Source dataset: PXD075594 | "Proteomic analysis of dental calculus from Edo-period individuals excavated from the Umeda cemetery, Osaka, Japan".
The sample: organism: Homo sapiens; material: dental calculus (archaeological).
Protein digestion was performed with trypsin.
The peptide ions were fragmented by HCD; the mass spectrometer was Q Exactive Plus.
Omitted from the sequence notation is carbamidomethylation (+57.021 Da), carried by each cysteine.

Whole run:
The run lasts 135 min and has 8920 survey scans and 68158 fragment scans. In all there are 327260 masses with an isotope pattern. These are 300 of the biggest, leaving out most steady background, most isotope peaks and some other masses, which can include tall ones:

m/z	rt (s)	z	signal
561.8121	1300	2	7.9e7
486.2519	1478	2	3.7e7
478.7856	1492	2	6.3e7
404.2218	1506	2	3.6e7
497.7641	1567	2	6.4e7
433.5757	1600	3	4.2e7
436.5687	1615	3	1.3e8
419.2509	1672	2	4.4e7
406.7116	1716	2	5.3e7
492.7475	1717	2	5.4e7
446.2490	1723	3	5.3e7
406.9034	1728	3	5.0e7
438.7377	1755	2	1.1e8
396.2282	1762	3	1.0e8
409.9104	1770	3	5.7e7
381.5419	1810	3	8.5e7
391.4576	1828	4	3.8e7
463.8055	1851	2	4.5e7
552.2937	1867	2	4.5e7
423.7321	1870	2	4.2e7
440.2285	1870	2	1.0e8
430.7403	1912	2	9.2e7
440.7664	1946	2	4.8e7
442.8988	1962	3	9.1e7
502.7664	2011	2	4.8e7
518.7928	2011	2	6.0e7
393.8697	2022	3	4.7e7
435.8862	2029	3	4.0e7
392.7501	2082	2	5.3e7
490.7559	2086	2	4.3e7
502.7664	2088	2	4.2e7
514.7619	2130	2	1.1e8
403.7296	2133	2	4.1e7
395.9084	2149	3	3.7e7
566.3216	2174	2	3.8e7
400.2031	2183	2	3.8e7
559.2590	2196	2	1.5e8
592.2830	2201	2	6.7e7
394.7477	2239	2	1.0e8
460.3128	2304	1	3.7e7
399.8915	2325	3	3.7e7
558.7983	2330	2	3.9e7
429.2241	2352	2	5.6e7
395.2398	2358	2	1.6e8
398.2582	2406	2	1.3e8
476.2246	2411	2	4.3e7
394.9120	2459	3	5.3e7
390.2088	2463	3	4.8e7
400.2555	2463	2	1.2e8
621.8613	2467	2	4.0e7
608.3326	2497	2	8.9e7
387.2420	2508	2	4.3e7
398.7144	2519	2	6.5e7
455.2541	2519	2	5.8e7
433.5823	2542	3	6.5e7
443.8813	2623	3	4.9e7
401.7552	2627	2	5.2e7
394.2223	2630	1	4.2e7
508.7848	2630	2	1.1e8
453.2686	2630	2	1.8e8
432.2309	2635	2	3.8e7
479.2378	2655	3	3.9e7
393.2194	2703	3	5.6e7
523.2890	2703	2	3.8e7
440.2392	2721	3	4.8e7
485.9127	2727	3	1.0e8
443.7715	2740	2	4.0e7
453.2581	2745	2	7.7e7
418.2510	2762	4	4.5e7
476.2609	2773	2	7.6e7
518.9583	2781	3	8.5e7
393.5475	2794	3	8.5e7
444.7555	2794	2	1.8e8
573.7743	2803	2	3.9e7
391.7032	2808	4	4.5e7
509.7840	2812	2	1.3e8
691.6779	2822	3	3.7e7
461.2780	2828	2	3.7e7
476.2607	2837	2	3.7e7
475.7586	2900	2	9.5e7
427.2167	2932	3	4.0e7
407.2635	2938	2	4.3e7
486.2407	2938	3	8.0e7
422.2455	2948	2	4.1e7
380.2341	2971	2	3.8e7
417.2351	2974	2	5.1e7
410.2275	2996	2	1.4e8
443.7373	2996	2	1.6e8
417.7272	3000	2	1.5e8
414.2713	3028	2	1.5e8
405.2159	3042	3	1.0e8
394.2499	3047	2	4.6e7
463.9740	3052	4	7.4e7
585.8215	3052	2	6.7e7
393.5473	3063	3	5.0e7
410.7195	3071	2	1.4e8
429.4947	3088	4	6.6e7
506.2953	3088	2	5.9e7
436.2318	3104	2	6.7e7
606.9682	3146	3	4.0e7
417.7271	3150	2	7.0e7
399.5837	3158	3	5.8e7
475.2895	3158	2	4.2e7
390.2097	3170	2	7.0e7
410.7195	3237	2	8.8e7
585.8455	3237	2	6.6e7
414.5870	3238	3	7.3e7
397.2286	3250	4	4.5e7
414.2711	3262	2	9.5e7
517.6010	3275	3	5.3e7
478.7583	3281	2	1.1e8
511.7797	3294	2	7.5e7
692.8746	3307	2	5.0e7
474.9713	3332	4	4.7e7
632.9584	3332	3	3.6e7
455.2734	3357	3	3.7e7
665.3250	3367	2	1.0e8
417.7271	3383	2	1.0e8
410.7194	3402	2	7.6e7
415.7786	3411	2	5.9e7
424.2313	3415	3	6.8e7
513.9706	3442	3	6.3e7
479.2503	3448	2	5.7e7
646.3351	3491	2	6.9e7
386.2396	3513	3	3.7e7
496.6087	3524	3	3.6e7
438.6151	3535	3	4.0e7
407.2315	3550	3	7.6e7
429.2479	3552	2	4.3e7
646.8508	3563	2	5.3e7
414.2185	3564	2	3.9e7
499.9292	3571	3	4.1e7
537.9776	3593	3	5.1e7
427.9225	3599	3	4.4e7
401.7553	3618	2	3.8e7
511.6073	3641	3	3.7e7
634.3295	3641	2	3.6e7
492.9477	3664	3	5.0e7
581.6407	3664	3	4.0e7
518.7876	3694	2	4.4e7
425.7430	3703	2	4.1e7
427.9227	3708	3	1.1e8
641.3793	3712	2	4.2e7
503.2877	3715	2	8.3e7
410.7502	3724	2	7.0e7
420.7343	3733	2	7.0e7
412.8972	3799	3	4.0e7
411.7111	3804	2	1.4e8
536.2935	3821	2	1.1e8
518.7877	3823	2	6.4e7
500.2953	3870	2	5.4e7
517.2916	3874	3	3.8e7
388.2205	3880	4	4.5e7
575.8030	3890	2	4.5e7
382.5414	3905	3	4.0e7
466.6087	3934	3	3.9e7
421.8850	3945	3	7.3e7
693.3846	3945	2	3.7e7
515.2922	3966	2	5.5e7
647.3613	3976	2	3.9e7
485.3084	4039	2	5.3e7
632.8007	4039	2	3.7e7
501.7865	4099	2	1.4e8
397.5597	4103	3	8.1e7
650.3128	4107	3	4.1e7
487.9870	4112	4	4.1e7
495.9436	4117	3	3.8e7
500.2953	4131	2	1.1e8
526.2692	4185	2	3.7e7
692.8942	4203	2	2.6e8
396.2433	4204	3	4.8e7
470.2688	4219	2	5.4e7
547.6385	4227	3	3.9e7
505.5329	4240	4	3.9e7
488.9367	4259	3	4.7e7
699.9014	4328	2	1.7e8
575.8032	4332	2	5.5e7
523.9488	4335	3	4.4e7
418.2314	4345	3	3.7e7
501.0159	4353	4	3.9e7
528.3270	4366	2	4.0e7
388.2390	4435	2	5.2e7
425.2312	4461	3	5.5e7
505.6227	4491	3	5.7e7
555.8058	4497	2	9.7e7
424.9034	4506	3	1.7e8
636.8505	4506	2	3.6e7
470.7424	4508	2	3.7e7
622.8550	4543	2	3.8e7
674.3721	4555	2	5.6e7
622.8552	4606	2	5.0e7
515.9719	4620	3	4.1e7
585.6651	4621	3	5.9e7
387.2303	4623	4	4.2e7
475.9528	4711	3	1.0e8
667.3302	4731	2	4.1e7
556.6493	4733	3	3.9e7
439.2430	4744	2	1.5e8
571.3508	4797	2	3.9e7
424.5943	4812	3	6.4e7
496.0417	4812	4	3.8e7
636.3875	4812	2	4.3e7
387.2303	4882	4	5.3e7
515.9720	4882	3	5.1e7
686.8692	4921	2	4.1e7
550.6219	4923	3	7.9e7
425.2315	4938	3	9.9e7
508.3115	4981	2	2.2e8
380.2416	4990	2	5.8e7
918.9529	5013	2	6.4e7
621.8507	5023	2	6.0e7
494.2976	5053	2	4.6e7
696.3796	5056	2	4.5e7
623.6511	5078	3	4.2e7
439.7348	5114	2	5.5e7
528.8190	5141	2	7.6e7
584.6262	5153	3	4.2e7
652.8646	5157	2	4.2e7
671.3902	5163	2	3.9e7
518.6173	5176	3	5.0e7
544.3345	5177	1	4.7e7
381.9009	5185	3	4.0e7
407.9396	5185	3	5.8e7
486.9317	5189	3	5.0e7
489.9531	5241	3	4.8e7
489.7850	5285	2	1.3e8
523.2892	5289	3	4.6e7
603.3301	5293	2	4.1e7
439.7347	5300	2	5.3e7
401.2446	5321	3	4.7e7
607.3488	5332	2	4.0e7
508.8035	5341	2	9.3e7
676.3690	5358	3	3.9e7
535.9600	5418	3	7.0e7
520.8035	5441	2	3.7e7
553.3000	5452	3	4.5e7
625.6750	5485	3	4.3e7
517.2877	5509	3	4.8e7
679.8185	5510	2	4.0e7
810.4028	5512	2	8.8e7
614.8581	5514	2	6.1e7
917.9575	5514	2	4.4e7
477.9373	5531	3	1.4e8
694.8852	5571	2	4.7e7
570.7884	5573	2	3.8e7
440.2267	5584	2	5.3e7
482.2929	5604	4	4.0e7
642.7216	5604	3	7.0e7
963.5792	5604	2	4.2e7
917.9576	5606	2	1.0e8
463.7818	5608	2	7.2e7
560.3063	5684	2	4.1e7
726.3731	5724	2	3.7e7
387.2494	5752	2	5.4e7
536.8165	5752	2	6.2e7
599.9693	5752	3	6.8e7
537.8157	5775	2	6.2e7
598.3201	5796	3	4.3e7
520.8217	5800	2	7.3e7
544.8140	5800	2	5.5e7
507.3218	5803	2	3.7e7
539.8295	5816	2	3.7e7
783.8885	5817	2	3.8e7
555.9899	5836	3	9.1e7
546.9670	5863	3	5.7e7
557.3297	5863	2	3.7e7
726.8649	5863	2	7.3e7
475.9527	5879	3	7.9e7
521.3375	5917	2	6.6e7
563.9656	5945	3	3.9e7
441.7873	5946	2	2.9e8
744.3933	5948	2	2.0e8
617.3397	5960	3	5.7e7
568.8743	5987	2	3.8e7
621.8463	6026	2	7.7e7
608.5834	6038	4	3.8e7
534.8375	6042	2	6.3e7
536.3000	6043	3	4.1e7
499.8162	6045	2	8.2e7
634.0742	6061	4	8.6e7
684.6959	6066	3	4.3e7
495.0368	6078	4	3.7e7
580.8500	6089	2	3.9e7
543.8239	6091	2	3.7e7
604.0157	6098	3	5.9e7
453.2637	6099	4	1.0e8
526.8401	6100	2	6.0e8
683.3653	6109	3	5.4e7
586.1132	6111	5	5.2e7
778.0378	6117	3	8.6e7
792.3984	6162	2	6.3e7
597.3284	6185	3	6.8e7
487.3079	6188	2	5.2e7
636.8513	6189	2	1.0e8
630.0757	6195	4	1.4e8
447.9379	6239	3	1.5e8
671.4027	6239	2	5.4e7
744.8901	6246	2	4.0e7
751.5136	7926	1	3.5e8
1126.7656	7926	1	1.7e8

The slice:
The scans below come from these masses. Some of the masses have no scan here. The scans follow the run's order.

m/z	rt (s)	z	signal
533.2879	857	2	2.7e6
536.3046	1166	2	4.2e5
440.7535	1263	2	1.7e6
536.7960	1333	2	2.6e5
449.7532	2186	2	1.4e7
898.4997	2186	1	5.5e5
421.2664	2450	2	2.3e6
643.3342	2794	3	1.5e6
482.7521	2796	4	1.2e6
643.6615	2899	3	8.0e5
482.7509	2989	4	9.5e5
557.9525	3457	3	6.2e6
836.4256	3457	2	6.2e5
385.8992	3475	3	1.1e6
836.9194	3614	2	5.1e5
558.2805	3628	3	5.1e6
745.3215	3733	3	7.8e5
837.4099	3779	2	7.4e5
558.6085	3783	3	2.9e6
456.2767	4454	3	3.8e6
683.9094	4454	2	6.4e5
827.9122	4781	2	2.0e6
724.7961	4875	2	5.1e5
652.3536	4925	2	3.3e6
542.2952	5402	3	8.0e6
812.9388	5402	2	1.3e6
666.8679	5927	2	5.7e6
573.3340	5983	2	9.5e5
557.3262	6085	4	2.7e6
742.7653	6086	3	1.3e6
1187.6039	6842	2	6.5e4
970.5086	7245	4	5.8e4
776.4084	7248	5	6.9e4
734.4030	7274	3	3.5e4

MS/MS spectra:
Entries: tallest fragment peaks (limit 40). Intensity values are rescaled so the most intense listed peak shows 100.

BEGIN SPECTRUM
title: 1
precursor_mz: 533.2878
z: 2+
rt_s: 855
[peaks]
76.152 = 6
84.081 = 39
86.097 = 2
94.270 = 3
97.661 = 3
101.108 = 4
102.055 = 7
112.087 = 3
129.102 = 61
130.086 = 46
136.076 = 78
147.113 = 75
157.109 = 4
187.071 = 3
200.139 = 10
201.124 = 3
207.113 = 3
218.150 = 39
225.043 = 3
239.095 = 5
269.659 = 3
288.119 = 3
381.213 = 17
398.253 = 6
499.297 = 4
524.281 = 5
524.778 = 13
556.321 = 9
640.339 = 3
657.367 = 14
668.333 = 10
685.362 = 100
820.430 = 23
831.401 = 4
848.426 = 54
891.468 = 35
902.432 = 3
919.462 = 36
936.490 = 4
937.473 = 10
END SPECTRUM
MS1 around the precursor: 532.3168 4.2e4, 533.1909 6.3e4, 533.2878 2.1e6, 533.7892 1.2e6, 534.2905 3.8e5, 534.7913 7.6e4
Top hit: RIQTGEYAK
Reliability: high, 99%
Could also be: none found
Ions assigned:
84.081 → imm K-NH3
86.097 → imm L/I
101.108 → imm K
102.055 → imm E
112.087 → imm R-NH3
129.102 → y1-H2O
130.086 → y1-NH3
136.076 → imm Y
147.113 → y1
187.071 → int GE
200.139 → y2-H2O
201.124 → y2-NH3
218.150 → y2
269.659 → b5-H2O²⁺
288.119 → int TGE
381.213 → y3
398.253 → b3
499.297 → b4
524.281 → precursor-H2O²⁺
524.778 → precursor-NH3²⁺
556.321 → b5
657.367 → a6
685.362 → b6
820.430 → a7
831.401 → b7-NH3
848.426 → b7
891.468 → a8
902.432 → b8-NH3
919.462 → b8

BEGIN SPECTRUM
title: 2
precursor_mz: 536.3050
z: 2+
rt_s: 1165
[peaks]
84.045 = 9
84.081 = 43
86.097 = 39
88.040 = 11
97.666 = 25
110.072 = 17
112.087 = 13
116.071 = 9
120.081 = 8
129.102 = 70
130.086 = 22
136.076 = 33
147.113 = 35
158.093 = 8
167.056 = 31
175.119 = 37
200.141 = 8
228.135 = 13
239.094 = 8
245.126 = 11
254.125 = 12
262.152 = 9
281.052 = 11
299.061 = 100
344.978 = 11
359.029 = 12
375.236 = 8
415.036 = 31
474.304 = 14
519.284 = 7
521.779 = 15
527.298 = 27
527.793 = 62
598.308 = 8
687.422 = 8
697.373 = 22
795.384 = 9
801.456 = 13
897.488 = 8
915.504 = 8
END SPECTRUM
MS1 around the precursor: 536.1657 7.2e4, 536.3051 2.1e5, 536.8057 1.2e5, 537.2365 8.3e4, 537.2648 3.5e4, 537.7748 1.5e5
Top hit: NRNNVVLSR
Reliability: high, 99%
Could also be: none found
Ions assigned:
86.097 → imm L/I
112.087 → imm R-NH3
158.093 → y1-NH3
175.119 → y1
245.126 → y2-NH3
254.125 → b2-NH3
262.152 → y2
375.236 → y3
474.304 → y4
527.298 → precursor-H2O²⁺
527.793 → precursor-NH3²⁺
598.308 → b5
687.422 → y6
697.373 → b6
801.456 → y7
897.488 → b8

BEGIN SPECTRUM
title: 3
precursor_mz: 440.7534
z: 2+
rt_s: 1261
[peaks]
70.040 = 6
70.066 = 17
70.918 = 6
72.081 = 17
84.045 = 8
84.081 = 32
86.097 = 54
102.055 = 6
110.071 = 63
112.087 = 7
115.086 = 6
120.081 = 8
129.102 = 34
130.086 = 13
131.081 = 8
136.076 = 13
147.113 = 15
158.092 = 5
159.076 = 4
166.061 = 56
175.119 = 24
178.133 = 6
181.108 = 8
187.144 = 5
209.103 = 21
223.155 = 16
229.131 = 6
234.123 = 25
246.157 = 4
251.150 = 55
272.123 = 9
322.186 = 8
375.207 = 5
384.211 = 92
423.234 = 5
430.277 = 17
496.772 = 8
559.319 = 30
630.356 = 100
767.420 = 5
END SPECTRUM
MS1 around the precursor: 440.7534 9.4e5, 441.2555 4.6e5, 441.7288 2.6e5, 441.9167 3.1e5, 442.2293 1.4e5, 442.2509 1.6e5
Top hit: IHAEAIAR
Reliability: fairly high, 90%
Could also be: none found
Ions assigned:
84.045 → imm E-H2O
86.097 → imm L/I
102.055 → imm E
110.071 → imm H
112.087 → imm R-NH3
158.092 → y1-NH3
175.119 → y1
181.108 → int HA-CO
209.103 → int HA
223.155 → a2
229.131 → y2-NH3
246.157 → y2
251.150 → b2
272.123 → int AEA
322.186 → b3
375.207 → y7-H2O²⁺
384.211 → y7²⁺
430.277 → y4
559.319 → y5
630.356 → y6
767.420 → y7

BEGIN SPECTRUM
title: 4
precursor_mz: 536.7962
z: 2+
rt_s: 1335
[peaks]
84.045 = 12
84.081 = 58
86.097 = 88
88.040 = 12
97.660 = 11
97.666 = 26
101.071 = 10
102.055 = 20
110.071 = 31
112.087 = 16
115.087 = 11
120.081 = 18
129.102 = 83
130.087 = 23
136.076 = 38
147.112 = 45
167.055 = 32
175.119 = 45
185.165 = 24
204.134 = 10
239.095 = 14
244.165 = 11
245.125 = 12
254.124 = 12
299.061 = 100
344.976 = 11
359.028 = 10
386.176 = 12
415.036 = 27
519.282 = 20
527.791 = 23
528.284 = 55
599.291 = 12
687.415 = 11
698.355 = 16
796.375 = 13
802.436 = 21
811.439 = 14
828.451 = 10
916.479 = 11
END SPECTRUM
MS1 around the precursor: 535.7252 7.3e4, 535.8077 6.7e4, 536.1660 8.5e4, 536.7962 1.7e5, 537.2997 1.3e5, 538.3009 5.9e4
Against scan 2, this peptide measures about 0.98 Da heavier. Recurring here: scan 2's y1 and y6. Shifted by that mass: that scan's b5 to 599.291, b6 to 698.355, y7 to 802.436.
Top hit: NRN[Deamidated]NVVLSR
Reliability: high, 99%
Could also be: none found
Ions assigned:
86.097 → imm L/I
112.087 → imm R-NH3
175.119 → y1
245.125 → y2-NH3
254.124 → b2-NH3
386.176 → b3
527.791 → precursor-H2O²⁺
528.284 → precursor-NH3²⁺
599.291 → b5
687.415 → y6
698.355 → b6
802.436 → y7
811.439 → b7

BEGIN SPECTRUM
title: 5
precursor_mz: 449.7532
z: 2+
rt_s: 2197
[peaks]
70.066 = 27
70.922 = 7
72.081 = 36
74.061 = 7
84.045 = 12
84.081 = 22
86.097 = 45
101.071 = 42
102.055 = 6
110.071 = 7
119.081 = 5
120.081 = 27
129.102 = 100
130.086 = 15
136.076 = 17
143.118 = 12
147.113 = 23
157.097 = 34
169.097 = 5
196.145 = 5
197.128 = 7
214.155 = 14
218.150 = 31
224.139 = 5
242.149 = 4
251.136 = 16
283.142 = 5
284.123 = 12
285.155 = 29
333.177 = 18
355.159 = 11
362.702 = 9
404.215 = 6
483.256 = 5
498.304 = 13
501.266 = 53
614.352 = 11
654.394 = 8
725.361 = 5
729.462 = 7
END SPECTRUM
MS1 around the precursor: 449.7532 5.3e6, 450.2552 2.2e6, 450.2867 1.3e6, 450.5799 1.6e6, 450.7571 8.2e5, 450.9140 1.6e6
Top hit: GVQIPADAK
Reliability: high, 99%
Could also be: none found
Ions assigned:
70.066 → imm P
72.081 → imm V
84.045 → imm Q-NH3
84.081 → imm K-NH3
86.097 → imm L/I
101.071 → imm Q
129.102 → a2
130.086 → y1-NH3
147.113 → y1
157.097 → b2
169.097 → int PA
214.155 → int QI-CO
218.150 → y2
242.149 → int QI
251.136 → y5²⁺
284.123 → int PAD
285.155 → b3
333.177 → y3
355.159 → int PADA
362.702 → y7-H2O²⁺
404.215 → y4
483.256 → y5-H2O
501.266 → y5
614.352 → y6

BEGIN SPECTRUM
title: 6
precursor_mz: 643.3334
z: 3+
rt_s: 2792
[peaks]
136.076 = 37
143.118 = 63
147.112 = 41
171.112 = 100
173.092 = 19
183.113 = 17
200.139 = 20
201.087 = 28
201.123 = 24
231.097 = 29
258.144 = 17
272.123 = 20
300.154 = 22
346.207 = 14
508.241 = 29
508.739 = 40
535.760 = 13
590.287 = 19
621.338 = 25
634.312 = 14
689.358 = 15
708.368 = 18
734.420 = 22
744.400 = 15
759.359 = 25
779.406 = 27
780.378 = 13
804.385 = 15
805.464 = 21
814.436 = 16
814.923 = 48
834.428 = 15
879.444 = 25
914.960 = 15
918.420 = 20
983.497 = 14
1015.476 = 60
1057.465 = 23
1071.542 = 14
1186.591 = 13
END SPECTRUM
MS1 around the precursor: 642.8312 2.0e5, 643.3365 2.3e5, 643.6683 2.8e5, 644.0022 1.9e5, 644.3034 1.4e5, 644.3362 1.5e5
Top hit: VAEAAATKDEHALFQAQK
Reliability: high, 99%
Could also be: none found
Ions assigned:
143.118 → a2
147.112 → y1
171.112 → b2
173.092 → int AT
201.087 → int AE
258.144 → y2-NH3
272.123 → int AEA
300.154 → b3
346.207 → y3
621.338 → y5
708.368 → y12²⁺
734.420 → y6
779.406 → y14²⁺
805.464 → y7
814.923 → y15²⁺
879.444 → y16²⁺
914.960 → y17²⁺
1071.542 → y9
1186.591 → y10

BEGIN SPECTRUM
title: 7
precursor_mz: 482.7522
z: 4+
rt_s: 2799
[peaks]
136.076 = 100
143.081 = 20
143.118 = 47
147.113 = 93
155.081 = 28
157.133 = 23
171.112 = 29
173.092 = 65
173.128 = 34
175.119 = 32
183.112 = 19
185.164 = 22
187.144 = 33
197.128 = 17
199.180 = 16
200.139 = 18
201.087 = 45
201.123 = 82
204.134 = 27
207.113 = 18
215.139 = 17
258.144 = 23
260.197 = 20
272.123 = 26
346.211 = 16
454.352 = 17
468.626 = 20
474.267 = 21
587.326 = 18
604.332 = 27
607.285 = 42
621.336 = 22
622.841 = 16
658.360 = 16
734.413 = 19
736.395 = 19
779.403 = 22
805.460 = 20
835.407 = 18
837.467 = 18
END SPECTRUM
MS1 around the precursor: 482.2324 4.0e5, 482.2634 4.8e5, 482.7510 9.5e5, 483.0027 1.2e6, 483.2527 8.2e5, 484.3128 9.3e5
The same neutral mass as scan 6, at another charge and at about the same time. Recurring here: that scan's b2, y1, y3, y5, y6, y7 and y14²⁺.
Top hit: VAEAAATKDEHALFQAQK
Reliability: fairly high, 90%
Could also be: none found
Ions assigned:
143.118 → a2
147.113 → y1
171.112 → b2
258.144 → y2-NH3
272.123 → int AEA
346.211 → y3
474.267 → y4
621.336 → y5
734.413 → y6
779.403 → y14²⁺
805.460 → y7

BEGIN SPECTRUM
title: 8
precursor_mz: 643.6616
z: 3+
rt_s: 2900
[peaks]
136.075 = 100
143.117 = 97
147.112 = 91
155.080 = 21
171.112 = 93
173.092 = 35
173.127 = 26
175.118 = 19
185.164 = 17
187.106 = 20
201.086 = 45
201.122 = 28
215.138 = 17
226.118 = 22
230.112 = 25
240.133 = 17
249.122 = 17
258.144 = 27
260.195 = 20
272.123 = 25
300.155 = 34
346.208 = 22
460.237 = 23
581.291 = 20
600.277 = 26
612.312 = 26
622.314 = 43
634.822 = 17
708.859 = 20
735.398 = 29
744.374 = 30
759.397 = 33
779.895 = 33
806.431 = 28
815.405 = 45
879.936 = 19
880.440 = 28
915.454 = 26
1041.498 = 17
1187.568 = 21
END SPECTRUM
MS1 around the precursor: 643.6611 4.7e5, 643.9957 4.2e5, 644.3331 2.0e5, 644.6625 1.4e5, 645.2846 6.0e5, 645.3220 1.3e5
Compared with scan 7, this peptide measures about 0.98 Da heavier. Shared peaks include scan 7's b2, y1 and y3. Shifted by that mass, divided by the ion's charge: that scan's y5 to 622.314, y6 to 735.398, y7 to 806.431, y14²⁺ to 779.895.
Top hit: VAEAAATKDEHALFQ[Deamidated]AQK
Reliability: fairly high, 95%
Could also be: none found
Ions assigned:
143.117 → a2
147.112 → y1
155.080 → int AT-H2O
171.112 → b2
173.092 → int AT
201.086 → int AE
258.144 → y2-NH3
272.123 → int AEA
300.155 → b3
346.208 → y3
622.314 → y5
708.859 → y12²⁺
735.398 → y6
744.374 → y13²⁺
779.895 → y14²⁺
806.431 → y7
815.405 → y15²⁺
879.936 → y16²⁺
880.440 → y16²⁺ M+1
915.454 → y17²⁺
1187.568 → y10

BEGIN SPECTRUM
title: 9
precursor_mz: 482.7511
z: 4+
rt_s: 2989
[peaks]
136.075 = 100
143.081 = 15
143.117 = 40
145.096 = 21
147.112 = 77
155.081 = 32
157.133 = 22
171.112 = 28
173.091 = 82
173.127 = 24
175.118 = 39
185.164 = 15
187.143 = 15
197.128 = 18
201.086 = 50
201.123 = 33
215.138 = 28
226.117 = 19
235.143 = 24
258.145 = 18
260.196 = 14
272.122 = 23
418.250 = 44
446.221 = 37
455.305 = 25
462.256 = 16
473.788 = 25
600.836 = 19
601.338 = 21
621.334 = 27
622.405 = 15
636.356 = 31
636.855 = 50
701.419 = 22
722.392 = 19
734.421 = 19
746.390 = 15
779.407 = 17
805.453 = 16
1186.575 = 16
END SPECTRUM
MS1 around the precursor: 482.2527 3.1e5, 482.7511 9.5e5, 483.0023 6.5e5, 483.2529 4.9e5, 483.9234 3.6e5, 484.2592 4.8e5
The same neutral mass as scan 6, at another charge, but 3 min later. Recurring here: scan 6's b2, y1, y5, y6, y7, y10 and y14²⁺.
Top hit: VAEAAATKDEHALFQAQK
Reliability: fairly high, 90%
Could also be: none found
Ions assigned:
143.117 → a2
147.112 → y1
171.112 → b2
258.145 → y2-NH3
272.122 → int AEA
621.334 → y5
734.421 → y6
779.407 → y14²⁺
805.453 → y7
1186.575 → y10

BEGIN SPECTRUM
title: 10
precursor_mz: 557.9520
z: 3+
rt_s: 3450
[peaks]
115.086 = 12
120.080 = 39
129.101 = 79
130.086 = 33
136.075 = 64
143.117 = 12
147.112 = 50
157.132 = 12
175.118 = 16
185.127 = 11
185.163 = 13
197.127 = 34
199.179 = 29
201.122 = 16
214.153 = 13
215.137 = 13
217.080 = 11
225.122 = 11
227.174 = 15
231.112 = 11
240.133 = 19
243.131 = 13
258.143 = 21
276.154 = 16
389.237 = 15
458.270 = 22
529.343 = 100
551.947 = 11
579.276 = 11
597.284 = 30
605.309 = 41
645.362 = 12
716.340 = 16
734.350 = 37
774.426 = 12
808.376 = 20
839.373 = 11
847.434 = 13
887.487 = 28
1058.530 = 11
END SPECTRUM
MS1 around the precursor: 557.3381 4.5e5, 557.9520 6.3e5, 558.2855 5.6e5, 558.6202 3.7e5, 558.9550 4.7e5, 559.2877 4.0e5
Top hit: QLEKDPNLESELEK
Reliability: high, 99%
Could also be: none found
Ions assigned:
129.101 → y1-H2O
130.086 → y1-NH3
147.112 → y1
214.153 → a2
225.122 → b2-NH3
258.143 → y2-H2O
276.154 → y2
389.237 → y3
551.947 → precursor-H2O³⁺
597.284 → b5-NH3
605.309 → y5
716.340 → y6-H2O
734.350 → y6
808.376 → b7-NH3
847.434 → y7
1058.530 → y9

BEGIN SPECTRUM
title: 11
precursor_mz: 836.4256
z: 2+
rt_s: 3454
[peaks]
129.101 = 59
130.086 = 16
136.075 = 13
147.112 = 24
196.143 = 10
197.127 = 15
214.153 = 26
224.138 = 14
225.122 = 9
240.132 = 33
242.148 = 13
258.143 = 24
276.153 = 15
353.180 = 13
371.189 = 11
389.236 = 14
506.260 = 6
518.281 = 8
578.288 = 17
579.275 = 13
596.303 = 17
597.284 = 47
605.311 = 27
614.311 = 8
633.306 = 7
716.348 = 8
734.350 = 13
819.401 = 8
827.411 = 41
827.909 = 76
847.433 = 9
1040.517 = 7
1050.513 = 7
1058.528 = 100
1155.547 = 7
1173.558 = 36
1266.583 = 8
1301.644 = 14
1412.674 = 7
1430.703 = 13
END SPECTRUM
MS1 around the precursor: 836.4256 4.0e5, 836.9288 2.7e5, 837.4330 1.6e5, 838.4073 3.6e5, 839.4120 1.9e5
The same neutral mass as scan 10, in a different charge state and at about the same time. Shared peaks include that scan's y1, y2, y3, y5, y6, y7 and y9.
Top hit: QLEKDPNLESELEK
Reliability: high, 99%
Could also be: none found
Ions assigned:
129.101 → y1-H2O
130.086 → y1-NH3
147.112 → y1
214.153 → a2
224.138 → b2-H2O
225.122 → b2-NH3
242.148 → b2
258.143 → y2-H2O
276.153 → y2
353.180 → b3-H2O
371.189 → b3
389.236 → y3
518.281 → y4
596.303 → b5-H2O
597.284 → b5-NH3
605.311 → y5
614.311 → b5
734.350 → y6
827.411 → precursor-H2O²⁺
827.909 → precursor-NH3²⁺
847.433 → y7
1040.517 → y9-H2O
1058.528 → y9
1155.547 → y10-H2O
1173.558 → y10
1266.583 → b11-NH3
1301.644 → y11
1412.674 → y12-H2O

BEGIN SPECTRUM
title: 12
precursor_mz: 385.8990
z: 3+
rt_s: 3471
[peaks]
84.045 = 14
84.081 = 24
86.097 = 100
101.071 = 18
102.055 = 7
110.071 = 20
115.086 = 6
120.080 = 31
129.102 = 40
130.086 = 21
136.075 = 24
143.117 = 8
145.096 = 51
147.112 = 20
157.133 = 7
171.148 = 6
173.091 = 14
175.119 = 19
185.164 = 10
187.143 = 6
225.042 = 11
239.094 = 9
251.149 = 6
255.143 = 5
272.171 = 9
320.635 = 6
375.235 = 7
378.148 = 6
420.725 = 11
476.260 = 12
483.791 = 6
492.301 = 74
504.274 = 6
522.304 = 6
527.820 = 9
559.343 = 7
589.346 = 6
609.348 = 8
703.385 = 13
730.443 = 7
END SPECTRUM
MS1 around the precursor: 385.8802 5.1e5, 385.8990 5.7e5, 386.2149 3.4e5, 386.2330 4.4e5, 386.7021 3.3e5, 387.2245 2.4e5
Top hit: TAPRLIELSR
Reliability: fairly high, 90%
Could also be: none found
Ions assigned:
84.045 → imm E-H2O
86.097 → imm L/I
102.055 → imm E
145.096 → a2
173.091 → b2
175.119 → y1
375.235 → y3
483.791 → y8-NH3²⁺
492.301 → y8²⁺
504.274 → y4
522.304 → b5-NH3
527.820 → y9²⁺
730.443 → y6

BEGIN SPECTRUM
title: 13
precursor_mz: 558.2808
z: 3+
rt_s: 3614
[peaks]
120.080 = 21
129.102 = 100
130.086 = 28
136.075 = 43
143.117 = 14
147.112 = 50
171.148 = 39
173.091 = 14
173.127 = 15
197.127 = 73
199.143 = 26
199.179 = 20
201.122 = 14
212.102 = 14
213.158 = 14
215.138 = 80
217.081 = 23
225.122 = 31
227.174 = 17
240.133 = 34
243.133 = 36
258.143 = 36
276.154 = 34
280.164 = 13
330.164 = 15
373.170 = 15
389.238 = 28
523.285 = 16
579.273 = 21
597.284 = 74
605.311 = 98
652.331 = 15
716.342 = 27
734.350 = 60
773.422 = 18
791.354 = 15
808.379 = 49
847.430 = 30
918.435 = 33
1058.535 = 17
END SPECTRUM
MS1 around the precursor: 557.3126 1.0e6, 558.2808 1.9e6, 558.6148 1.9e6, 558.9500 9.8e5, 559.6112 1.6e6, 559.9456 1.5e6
Compared with scan 11, this peptide measures about 0.98 Da heavier. The peaks in common include scan 11's y1, y2, y3, y5, y6, y7 and y9. Moved by the same mass: scan 11's b2 to 243.133.
Top hit: Q[Deamidated]LEKDPNLESELEK
Reliability: fairly high, 95%
Could also be: none found
Ions assigned:
129.102 → y1-H2O
130.086 → y1-NH3
147.112 → y1
212.102 → int PN
215.138 → a2
217.081 → int ES
225.122 → b2-H2O
243.133 → b2
258.143 → y2-H2O
276.154 → y2
330.164 → int LES
373.170 → int EKD
389.238 → y3
597.284 → b5-H2O
605.311 → y5
716.342 → y6-H2O
734.350 → y6
808.379 → b7-H2O
847.430 → y7
1058.535 → y9

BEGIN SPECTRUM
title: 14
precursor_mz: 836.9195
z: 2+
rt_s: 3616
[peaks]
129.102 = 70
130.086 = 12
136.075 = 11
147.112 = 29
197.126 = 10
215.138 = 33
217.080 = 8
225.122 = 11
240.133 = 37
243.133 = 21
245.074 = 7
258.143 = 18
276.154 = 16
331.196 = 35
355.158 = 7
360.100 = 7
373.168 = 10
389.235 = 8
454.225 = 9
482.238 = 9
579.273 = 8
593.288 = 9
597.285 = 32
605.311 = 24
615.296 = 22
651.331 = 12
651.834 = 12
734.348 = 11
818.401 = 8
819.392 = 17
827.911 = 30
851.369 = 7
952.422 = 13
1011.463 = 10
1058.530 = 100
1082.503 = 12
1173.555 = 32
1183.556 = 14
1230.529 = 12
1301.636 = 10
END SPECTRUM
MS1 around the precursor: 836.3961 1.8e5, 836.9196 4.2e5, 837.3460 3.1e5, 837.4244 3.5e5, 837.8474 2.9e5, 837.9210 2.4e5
The same neutral mass as scan 13, at another charge and at about the same time. Recurring here: that scan's b2, y1, y2, y3, y5, y6 and y9.
Top hit: Q[Deamidated]LEKDPNLESELEK
Reliability: high, 98%
Could also be: none found
Ions assigned:
129.102 → y1-H2O
130.086 → y1-NH3
147.112 → y1
215.138 → a2
217.080 → int ES
225.122 → b2-H2O
243.133 → b2
258.143 → y2-H2O
276.154 → y2
355.158 → int EKD-H2O
373.168 → int EKD
389.235 → y3
454.225 → int PNLE
597.285 → b5-H2O
605.311 → y5
615.296 → b5
651.331 → y11²⁺
651.834 → y11²⁺ M+1
734.348 → y6
827.911 → precursor-H2O²⁺
1058.530 → y9
1173.555 → y10

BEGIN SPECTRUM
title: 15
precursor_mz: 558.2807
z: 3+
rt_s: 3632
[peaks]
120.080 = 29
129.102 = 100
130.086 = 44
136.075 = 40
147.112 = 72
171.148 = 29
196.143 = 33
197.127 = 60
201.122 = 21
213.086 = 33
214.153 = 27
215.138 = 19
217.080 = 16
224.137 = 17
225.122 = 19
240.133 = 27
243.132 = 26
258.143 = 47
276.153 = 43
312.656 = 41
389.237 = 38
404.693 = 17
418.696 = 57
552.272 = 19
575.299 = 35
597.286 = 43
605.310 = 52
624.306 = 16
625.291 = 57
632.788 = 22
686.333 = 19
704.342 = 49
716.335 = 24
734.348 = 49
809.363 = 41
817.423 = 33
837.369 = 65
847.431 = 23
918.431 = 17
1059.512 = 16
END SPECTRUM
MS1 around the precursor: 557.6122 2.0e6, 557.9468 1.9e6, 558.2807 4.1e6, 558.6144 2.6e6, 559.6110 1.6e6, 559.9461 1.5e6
The same precursor as scan 13 and at about the same time. A modification may sit on another residue here, which would move the fragments between the two sites. Recurring here: scan 13's y1, y2, y3, y5, y6 and y7.
Top hit: QLEKDPN[Deamidated]LESELEK
Reliability: medium, 75%
Could also be: Q[Deamidated]LEKDPNLESELEK [very low, 20%]
Ions assigned, taking the likeliest candidate:
129.102 → y1-H2O
130.086 → y1-NH3
147.112 → y1
213.086 → int DP
214.153 → a2
215.138 → int LE-CO
217.080 → int ES
224.137 → b2-H2O
225.122 → b2-NH3
243.132 → int LE
258.143 → y2-H2O
276.153 → y2
389.237 → y3
404.693 → b7-H2O²⁺
552.272 → precursor-H2O³⁺
597.286 → b5-NH3
605.310 → y5
716.335 → y12²⁺
734.348 → y6
809.363 → b7-NH3
847.431 → y7
1059.512 → y9

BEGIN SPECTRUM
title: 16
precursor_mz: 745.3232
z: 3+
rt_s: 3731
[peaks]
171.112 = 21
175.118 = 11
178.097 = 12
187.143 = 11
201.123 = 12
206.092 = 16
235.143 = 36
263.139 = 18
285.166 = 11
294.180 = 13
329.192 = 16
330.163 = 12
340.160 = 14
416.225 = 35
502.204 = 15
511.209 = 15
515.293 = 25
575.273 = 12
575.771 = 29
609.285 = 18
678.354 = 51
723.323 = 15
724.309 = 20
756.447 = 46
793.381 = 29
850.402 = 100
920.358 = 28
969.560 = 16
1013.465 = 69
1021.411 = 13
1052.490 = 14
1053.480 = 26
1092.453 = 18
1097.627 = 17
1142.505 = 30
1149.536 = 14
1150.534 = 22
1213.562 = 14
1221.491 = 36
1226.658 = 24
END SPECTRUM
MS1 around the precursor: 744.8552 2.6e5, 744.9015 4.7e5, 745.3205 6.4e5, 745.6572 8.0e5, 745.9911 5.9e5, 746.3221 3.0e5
Top hit: QRWSCSDTAEYGDYVSGPR
Reliability: high, 99%
Could also be: none found
Ions assigned:
175.118 → y1
235.143 → int YV-CO
263.139 → int YV
285.166 → b2
329.192 → y3
416.225 → y4
502.204 → b8-H2O²⁺
511.209 → b8²⁺
515.293 → y5
678.354 → y6
793.381 → y7
850.402 → y8
920.358 → b7
1013.465 → y9
1021.411 → b8
1092.453 → b9
1142.505 → y10
1221.491 → b10

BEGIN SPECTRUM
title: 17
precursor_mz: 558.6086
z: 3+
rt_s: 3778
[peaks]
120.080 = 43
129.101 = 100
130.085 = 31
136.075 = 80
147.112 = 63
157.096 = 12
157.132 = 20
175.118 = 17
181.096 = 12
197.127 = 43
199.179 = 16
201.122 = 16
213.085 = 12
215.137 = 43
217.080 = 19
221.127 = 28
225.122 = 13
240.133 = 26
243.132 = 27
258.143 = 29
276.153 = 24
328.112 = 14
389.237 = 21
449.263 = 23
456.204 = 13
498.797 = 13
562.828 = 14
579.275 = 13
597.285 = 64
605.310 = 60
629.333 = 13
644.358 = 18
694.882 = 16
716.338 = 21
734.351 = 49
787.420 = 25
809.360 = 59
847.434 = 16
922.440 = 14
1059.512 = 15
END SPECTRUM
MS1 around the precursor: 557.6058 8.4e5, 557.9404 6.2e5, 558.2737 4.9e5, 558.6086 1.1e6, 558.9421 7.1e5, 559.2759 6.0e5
Against scan 14, this peptide measures about 0.98 Da heavier. Recurring here: scan 14's b2, y1, y2, y3, y5 and y6. Shifted by that mass: scan 14's y9 to 1059.512.
Top hit: Q[Deamidated]LEKDPN[Deamidated]LESELEK
Reliability: high, 98%
Could also be: none found
Ions assigned:
129.101 → y1-H2O
130.085 → y1-NH3
147.112 → y1
213.085 → int DP
215.137 → a2
217.080 → int ES
225.122 → b2-H2O
243.132 → b2
258.143 → y2-H2O
276.153 → y2
328.112 → int DPN[Deamidated]
389.237 → y3
456.204 → int KDPN[Deamidated]
597.285 → b5-H2O
605.310 → y5
716.338 → y12²⁺
734.351 → y6
809.360 → b7-H2O
847.434 → y7
922.440 → b8-H2O
1059.512 → y9

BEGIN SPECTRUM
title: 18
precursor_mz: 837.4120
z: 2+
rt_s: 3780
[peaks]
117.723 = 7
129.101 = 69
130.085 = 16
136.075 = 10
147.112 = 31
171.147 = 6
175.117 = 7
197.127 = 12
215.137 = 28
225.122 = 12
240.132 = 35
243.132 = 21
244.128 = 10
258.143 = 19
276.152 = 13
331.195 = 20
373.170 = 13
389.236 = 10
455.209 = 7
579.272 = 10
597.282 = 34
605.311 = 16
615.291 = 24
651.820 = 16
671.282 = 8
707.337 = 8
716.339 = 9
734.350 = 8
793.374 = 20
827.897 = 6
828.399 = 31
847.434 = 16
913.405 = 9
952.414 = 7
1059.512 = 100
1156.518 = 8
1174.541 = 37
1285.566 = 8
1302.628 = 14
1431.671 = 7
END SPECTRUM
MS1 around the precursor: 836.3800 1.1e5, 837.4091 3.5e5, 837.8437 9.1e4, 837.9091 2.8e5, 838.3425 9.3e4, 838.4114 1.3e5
Same neutral mass as scan 17, in a different charge state and at about the same time. Recurring here: scan 17's y1, y2, y3, y5, y6, y7, y9 and y12²⁺.
Top hit: Q[Deamidated]LEKDPN[Deamidated]LESELEK
Reliability: high, 99%
Could also be: none found
Ions assigned:
129.101 → y1-H2O
130.085 → y1-NH3
147.112 → y1
215.137 → a2
225.122 → b2-H2O
243.132 → b2
244.128 → int KD
258.143 → y2-H2O
276.152 → y2
373.170 → int EKD
389.236 → y3
455.209 → int PN[Deamidated]LE
597.282 → b5-H2O
605.311 → y5
615.291 → b5
651.820 → y11²⁺
671.282 → int PN[Deamidated]LESE
707.337 → y12-H2O²⁺
716.339 → y12²⁺
734.350 → y6
828.399 → precursor-H2O²⁺
847.434 → y7
1059.512 → y9
1156.518 → b10
1174.541 → y10
1285.566 → b11
1302.628 → y11
1431.671 → y12

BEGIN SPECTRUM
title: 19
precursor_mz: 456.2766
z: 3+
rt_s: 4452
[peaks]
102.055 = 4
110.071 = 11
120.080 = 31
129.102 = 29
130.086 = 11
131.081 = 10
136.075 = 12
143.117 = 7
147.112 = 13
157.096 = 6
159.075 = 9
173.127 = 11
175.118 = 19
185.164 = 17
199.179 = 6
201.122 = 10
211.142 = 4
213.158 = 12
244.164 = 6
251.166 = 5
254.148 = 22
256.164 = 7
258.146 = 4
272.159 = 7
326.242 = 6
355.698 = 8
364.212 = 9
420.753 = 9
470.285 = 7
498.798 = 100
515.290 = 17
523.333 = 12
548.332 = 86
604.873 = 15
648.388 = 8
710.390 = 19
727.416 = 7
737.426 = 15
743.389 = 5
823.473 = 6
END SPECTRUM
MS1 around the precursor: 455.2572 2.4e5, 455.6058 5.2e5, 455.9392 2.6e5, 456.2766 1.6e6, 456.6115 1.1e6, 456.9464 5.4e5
Top hit: ASIVGVLPERVAR
Reliability: high, 99%
Could also be: none found
Ions assigned:
102.055 → imm E
129.102 → int VG-CO
131.081 → a2
157.096 → int VG
159.075 → b2
173.127 → int SI-CO
175.118 → y1
185.164 → int IV-CO
201.122 → int SI
211.142 → int LP
213.158 → int IV
244.164 → a3
251.166 → y4²⁺
254.148 → b3-H2O
256.164 → int VGV
272.159 → b3
355.698 → y6-NH3²⁺
364.212 → y6²⁺
420.753 → y7²⁺
470.285 → y8²⁺
498.798 → y9²⁺
548.332 → y10²⁺
604.873 → y11²⁺
648.388 → y12²⁺
710.390 → y6-NH3
727.416 → y6
823.473 → y7-NH3

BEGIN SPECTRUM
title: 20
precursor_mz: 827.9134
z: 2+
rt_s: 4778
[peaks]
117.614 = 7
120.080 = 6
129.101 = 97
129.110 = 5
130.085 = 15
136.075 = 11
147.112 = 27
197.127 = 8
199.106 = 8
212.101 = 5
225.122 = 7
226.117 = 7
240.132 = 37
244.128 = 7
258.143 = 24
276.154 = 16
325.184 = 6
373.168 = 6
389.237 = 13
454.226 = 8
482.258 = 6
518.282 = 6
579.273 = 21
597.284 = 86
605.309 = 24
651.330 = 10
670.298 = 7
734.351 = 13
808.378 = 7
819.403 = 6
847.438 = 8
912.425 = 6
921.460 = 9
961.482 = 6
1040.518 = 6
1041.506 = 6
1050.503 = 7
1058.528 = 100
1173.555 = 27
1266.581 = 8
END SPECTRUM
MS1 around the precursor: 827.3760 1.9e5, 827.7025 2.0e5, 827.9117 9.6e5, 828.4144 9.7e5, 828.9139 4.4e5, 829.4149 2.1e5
Against scan 10, this peptide measures about 17.02 Da lighter. Recurring here: that scan's y1, y2, y3, y5, y6, y7 and y9.
Top hit: [Gln->pyro-Glu]-QLEKDPNLESELEK
Reliability: high, 99%
Could also be: none found
Ions assigned:
129.101 → y1-H2O
130.085 → y1-NH3
147.112 → y1
197.127 → a2
212.101 → int PN
225.122 → b2
244.128 → int KD
258.143 → y2-H2O
276.154 → y2
325.184 → int PNL
373.168 → int EKD
389.237 → y3
454.226 → int PNLE
482.258 → b4
518.282 → y4
579.273 → b5-H2O
597.284 → b5
605.309 → y5
651.330 → y11²⁺
670.298 → int PNLESE
734.351 → y6
808.378 → b7
847.438 → y7
921.460 → b8
961.482 → y8
1040.518 → y9-H2O
1041.506 → y9-NH3
1050.503 → b9
1058.528 → y9
1173.555 → y10
1266.581 → b11

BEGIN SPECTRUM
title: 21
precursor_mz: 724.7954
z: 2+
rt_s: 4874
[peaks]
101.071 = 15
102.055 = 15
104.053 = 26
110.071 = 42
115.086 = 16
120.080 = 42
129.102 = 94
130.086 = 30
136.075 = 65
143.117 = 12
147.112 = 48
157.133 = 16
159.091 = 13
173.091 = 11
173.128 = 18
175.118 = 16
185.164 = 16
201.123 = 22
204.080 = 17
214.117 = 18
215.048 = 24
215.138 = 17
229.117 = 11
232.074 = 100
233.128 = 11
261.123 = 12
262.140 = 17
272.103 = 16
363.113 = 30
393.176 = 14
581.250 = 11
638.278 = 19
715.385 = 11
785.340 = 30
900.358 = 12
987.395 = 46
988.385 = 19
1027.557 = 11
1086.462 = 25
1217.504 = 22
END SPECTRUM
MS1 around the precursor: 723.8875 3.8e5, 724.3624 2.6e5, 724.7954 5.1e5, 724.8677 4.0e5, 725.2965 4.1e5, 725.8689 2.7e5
Top hit: ACMVSDFGGFDDK
Reliability: high, 99%
Could also be: none found
Ions assigned:
104.053 → imm M
120.080 → imm F
129.102 → y1-H2O
130.086 → y1-NH3
147.112 → y1
204.080 → a2
232.074 → b2
262.140 → y2
363.113 → b3
393.176 → y7²⁺
581.250 → y5
638.278 → y6
785.340 → y7
900.358 → y8
987.395 → y9
1086.462 → y10
1217.504 → y11

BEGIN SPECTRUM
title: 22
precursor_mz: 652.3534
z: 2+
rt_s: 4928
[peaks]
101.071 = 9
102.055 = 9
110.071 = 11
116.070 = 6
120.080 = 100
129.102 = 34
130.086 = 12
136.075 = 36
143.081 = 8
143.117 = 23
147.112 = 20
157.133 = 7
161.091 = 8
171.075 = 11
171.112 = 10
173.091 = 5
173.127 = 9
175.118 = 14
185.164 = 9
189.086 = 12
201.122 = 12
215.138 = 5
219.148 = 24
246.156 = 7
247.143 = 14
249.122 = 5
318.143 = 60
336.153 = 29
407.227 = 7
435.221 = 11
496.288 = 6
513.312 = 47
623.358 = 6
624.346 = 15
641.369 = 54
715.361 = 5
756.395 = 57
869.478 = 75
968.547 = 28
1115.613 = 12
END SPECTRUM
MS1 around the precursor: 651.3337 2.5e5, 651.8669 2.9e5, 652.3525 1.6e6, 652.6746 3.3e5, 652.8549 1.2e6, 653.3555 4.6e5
Top hit: STFVLDQPGLAR
Reliability: high, 99%
Could also be: none found
Ions assigned:
101.071 → imm Q
120.080 → imm F
143.117 → int GL-CO
161.091 → a2
171.075 → b2-H2O
171.112 → int GL
175.118 → y1
189.086 → b2
219.148 → int FV-CO
246.156 → y2
247.143 → int FV
249.122 → int TF
318.143 → b3-H2O
336.153 → b3
407.227 → a4
435.221 → b4
496.288 → y5-NH3
513.312 → y5
624.346 → y6-NH3
641.369 → y6
756.395 → y7
869.478 → y8
968.547 → y9
1115.613 → y10

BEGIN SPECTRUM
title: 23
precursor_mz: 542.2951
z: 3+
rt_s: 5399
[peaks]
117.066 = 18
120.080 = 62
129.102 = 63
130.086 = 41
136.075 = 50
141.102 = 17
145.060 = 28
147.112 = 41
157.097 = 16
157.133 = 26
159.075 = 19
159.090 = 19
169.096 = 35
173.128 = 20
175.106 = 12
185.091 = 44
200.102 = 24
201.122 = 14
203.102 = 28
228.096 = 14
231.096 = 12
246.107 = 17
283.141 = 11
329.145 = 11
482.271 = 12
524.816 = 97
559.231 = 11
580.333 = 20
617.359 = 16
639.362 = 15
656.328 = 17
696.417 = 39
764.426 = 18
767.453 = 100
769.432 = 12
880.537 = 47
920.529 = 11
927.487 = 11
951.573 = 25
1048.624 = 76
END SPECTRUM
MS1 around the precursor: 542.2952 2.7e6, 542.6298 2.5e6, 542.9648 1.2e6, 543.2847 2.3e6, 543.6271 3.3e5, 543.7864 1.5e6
Top hit: SGTTTEPAIAFRVFK
Reliability: high, 99%
Could also be: none found
Ions assigned:
117.066 → a2
120.080 → imm F
129.102 → y1-H2O
130.086 → y1-NH3
141.102 → int PA-CO
145.060 → b2
147.112 → y1
159.075 → int GT
169.096 → int PA
175.106 → int TT-CO
185.091 → int TT-H2O
203.102 → int TT
228.096 → b3-H2O
231.096 → int TE
246.107 → b3
329.145 → b4-H2O
524.816 → y9²⁺
559.231 → b6-H2O
580.333 → y10-H2O²⁺
696.417 → y5
767.453 → y6
880.537 → y7
951.573 → y8
1048.624 → y9

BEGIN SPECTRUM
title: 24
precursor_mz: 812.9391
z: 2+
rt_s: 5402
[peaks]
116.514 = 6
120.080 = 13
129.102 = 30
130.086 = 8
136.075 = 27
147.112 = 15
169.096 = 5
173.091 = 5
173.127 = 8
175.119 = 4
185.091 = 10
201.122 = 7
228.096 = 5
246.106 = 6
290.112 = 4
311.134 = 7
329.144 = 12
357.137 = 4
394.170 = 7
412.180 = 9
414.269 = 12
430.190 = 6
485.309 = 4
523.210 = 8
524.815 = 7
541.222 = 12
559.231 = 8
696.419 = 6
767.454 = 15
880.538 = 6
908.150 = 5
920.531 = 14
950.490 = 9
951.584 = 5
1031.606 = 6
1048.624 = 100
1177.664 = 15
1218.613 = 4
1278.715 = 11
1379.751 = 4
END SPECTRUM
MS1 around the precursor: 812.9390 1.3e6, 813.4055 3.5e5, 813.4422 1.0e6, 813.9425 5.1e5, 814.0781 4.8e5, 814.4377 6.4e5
Same neutral mass as scan 23, at another charge and at about the same time. Recurring here: that scan's b3, y1, y5, y6, y7, y8, y9 and y9²⁺.
Top hit: SGTTTEPAIAFRVFK
Reliability: high, 99%
Could also be: none found
Ions assigned:
120.080 → imm F
129.102 → y1-H2O
130.086 → y1-NH3
147.112 → y1
169.096 → int PA
228.096 → b3-H2O
246.106 → b3
329.144 → b4-H2O
430.190 → b5-H2O
524.815 → y9²⁺
559.231 → b6-H2O
696.419 → y5
767.454 → y6
880.538 → y7
951.584 → y8
1031.606 → y9-NH3
1048.624 → y9
1177.664 → y10
1278.715 → y11
1379.751 → y12

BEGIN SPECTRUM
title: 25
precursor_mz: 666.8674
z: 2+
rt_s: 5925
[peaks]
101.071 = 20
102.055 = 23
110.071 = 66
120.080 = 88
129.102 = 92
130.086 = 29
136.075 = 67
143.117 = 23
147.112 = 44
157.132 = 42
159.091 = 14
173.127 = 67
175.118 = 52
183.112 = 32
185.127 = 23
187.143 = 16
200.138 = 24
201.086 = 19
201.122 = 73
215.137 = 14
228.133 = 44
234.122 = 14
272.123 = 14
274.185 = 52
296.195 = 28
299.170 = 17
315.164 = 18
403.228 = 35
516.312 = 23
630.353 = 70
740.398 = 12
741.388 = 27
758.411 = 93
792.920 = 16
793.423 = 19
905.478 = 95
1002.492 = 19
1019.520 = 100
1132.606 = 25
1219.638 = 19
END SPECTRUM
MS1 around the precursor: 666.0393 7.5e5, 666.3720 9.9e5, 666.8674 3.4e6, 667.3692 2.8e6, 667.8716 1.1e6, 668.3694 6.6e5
Top hit: LSLNFQNIEVR
Reliability: high, 99%
Could also be: none found
Ions assigned:
101.071 → imm Q
102.055 → imm E
120.080 → imm F
173.127 → a2
175.118 → y1
183.112 → b2-H2O
200.138 → int LN-CO
201.122 → b2
228.133 → int LN
274.185 → y2
296.195 → b3-H2O
315.164 → int SLN
403.228 → y3
516.312 → y4
630.353 → y5
740.398 → y6-H2O
741.388 → y6-NH3
758.411 → y6
905.478 → y7
1002.492 → y8-NH3
1019.520 → y8
1132.606 → y9
1219.638 → y10

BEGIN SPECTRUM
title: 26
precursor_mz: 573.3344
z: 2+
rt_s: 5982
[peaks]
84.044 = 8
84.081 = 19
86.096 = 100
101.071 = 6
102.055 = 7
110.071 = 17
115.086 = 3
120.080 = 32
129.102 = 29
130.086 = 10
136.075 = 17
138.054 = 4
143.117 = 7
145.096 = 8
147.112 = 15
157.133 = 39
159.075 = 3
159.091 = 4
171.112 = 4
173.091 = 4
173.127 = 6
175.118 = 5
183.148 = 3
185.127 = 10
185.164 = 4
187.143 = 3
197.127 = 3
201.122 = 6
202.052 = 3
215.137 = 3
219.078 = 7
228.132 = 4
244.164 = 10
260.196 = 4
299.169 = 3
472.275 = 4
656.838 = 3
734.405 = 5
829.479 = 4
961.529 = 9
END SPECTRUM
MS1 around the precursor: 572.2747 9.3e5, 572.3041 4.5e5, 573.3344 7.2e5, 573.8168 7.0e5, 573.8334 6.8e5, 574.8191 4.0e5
Top hit: no confident match

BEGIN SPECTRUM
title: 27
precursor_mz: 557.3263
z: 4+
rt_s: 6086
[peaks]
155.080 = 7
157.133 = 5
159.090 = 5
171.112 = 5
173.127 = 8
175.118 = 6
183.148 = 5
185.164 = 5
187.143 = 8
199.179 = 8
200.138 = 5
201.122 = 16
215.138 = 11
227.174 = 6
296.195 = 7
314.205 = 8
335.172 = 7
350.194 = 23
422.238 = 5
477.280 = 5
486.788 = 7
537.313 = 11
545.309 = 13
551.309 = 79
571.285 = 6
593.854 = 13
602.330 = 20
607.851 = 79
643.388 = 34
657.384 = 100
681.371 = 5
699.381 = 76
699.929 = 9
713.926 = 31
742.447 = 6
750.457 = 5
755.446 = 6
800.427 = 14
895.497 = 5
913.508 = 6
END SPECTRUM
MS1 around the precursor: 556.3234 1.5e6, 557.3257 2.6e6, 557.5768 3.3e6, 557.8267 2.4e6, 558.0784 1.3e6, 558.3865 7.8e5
Top hit: RALLRAYGAELVLTPGPLGMK
Reliability: fairly high, 90%
Could also be: none found
Ions assigned:
155.080 → int PG
171.112 → int LG
187.143 → int LT-CO
199.179 → int LL-CO
215.138 → int LT
227.174 → int LL
296.195 → int VLT-H2O
314.205 → int VLT
335.172 → y3
350.194 → y7²⁺
422.238 → int PGPLG
486.788 → b9²⁺
545.309 → y5
551.309 → b10²⁺
602.330 → y6
607.851 → b11²⁺
657.384 → b12²⁺
699.381 → y7
713.926 → b13²⁺
755.446 → b14-H2O²⁺
800.427 → y8
895.497 → y9-H2O
913.508 → y9

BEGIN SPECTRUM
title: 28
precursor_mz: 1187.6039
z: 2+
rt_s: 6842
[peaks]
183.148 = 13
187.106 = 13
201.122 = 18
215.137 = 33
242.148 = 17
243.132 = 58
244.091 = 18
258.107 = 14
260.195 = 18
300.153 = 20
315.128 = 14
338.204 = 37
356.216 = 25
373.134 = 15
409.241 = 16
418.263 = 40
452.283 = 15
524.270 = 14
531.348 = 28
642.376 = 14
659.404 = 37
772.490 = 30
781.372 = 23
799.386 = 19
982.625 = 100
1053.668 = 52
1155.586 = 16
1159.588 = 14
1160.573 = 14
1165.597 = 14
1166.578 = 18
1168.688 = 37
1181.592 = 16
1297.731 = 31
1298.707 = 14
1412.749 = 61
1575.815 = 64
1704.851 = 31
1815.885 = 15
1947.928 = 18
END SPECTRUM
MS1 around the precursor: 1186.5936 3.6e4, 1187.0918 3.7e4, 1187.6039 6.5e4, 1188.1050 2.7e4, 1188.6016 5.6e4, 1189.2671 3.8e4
Top hit: ELLADQEYDEDAPIIQISALK
Reliability: high, 99%
Could also be: none found
Ions assigned:
201.122 → int IS
215.137 → a2
242.148 → int IQ
243.132 → b2
244.091 → int DQ
258.107 → int QE
260.195 → y2
300.153 → int LAD
315.128 → int ADQ
338.204 → b3-H2O
356.216 → b3
373.134 → int DQE
409.241 → b4-H2O
418.263 → y4
452.283 → int PIIQ
524.270 → b5-H2O
531.348 → y5
642.376 → y6-NH3
659.404 → y6
772.490 → y7
781.372 → b7-H2O
799.386 → b7
982.625 → y9
1053.668 → y10
1168.688 → y11
1297.731 → y12
1412.749 → y13
1575.815 → y14
1704.851 → y15
1815.885 → y16-NH3
1947.928 → y17

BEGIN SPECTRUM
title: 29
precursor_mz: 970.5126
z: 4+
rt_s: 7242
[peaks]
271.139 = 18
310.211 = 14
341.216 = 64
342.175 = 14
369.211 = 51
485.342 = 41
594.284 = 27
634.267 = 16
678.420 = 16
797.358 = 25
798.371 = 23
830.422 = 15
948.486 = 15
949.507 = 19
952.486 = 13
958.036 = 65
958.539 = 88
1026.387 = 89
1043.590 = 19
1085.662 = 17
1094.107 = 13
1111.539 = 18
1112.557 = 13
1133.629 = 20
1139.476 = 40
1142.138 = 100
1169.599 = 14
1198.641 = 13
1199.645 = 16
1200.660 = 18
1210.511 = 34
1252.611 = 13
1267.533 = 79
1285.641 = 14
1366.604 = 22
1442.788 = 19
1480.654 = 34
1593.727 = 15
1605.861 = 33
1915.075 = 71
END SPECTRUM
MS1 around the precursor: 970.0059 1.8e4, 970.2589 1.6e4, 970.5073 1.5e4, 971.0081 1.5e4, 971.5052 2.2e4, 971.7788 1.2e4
Top hit: HLDDISDDDIAGVNIPTGIPLVYELDEETLKPLKK isolated at M+3
Reliability: fairly high, 90%
Could also be: none found
Ions assigned:
271.139 → int GVN
310.211 → int PLV
341.216 → int IAGV
342.175 → int AGVN
369.211 → int IPTG
485.342 → y4
594.284 → b5
634.267 → b12²⁺
797.358 → b15²⁺
958.036 → y16²⁺
958.539 → y16²⁺ M+1
1026.387 → b9
1085.662 → y9
1133.629 → y20-NH3²⁺
1139.476 → b10
1142.138 → y20²⁺
1200.660 → y10
1210.511 → b11
1267.533 → b12
1366.604 → b13
1442.788 → y12
1480.654 → b14
1593.727 → b15
1605.861 → y13
1915.075 → y16

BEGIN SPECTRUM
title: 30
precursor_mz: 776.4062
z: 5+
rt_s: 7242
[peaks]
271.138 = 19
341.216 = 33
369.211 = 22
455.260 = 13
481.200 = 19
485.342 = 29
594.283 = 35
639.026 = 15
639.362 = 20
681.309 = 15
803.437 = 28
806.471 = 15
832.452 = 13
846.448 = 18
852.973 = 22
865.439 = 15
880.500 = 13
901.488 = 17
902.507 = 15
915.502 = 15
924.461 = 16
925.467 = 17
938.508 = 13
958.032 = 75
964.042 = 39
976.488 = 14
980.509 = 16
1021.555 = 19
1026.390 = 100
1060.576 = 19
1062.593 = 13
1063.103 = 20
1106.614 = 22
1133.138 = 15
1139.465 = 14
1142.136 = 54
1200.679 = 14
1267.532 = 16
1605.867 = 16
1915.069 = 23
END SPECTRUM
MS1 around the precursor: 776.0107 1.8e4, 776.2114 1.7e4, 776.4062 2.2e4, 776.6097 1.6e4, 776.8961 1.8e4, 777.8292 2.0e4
Top hit: HLDDISDDDIAGVN[Deamidated]IPTGIPLVYELDEETLKPLKK isolated at M+1
Reliability: medium, 75%
Could also be: HLDDISDDDIAGVNIPTGIPLVYELDEETLKPLKK isolated at M+2 [very low, 15%]
Ions assigned, taking the likeliest candidate:
341.216 → int IAGV
369.211 → int IPTG
481.200 → b4
485.342 → y4
594.283 → b5
639.026 → y16³⁺
639.362 → y16³⁺ M+1
681.309 → b6
803.437 → y13²⁺
852.973 → y14²⁺
958.032 → y16²⁺
1026.390 → b9
1133.138 → y20-H2O²⁺
1139.465 → b10
1142.136 → y20²⁺
1200.679 → y10
1267.532 → b12
1605.867 → y13
1915.069 → y16

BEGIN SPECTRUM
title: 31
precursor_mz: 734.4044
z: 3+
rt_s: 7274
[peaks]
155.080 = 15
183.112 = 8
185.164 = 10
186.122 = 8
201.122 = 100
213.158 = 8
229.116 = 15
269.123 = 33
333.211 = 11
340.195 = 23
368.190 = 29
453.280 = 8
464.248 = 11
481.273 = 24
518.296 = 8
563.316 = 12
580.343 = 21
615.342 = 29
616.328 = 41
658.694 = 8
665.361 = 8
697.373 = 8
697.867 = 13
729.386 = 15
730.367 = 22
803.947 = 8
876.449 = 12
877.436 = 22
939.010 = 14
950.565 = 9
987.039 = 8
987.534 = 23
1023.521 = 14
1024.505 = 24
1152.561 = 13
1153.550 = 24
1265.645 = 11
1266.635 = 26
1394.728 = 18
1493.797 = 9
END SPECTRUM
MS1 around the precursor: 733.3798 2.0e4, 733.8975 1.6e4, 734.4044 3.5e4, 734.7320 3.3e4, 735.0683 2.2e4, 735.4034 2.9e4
Top hit: DLPGNVLVKLEFFNPANSVK
Reliability: high, 99%
Could also be: none found
Ions assigned:
201.122 → a2
229.116 → b2
269.123 → int PGN
333.211 → y3
368.190 → int PGNV
481.273 → int PGNVL
518.296 → y5
580.343 → int PGNVLV
615.342 → y6
697.373 → y12²⁺
729.386 → y7
876.449 → y8
987.039 → y18²⁺
1023.521 → y9
1152.561 → y10
1265.645 → y11

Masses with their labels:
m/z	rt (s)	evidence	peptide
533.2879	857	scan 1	RIQTGEYAK
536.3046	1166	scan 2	NRNNVVLSR
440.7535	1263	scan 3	IHAEAIAR
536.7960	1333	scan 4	NRN[Deamidated]NVVLSR
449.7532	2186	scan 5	GVQIPADAK
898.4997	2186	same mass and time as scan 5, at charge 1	GVQIPADAK
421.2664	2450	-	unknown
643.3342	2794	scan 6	VAEAAATKDEHALFQAQK
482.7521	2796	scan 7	VAEAAATKDEHALFQAQK
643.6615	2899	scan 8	VAEAAATKDEHALFQ[Deamidated]AQK
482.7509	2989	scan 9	VAEAAATKDEHALFQAQK
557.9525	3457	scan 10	QLEKDPNLESELEK
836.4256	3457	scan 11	QLEKDPNLESELEK
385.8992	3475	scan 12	TAPRLIELSR
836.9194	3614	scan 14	Q[Deamidated]LEKDPNLESELEK
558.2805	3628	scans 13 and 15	Q[Deamidated]LEKDPNLESELEK
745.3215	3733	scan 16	QRWSCSDTAEYGDYVSGPR
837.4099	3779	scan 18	Q[Deamidated]LEKDPN[Deamidated]LESELEK
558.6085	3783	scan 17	Q[Deamidated]LEKDPN[Deamidated]LESELEK
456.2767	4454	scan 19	ASIVGVLPERVAR
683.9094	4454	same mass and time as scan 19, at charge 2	ASIVGVLPERVAR
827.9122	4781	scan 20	[Gln->pyro-Glu]-QLEKDPNLESELEK
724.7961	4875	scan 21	ACMVSDFGGFDDK
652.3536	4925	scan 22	STFVLDQPGLAR
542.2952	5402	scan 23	SGTTTEPAIAFRVFK
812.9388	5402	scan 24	SGTTTEPAIAFRVFK
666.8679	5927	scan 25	LSLNFQNIEVR
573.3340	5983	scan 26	unknown
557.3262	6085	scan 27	RALLRAYGAELVLTPGPLGMK
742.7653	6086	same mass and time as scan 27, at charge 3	RALLRAYGAELVLTPGPLGMK
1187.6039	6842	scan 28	ELLADQEYDEDAPIIQISALK
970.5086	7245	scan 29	HLDDISDDDIAGVNIPTGIPLVYELDEETLKPLKK isolated at M+3
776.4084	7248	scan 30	HLDDISDDDIAGVN[Deamidated]IPTGIPLVYELDEETLKPLKK isolated at M+1 (uncertain)
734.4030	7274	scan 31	DLPGNVLVKLEFFNPANSVK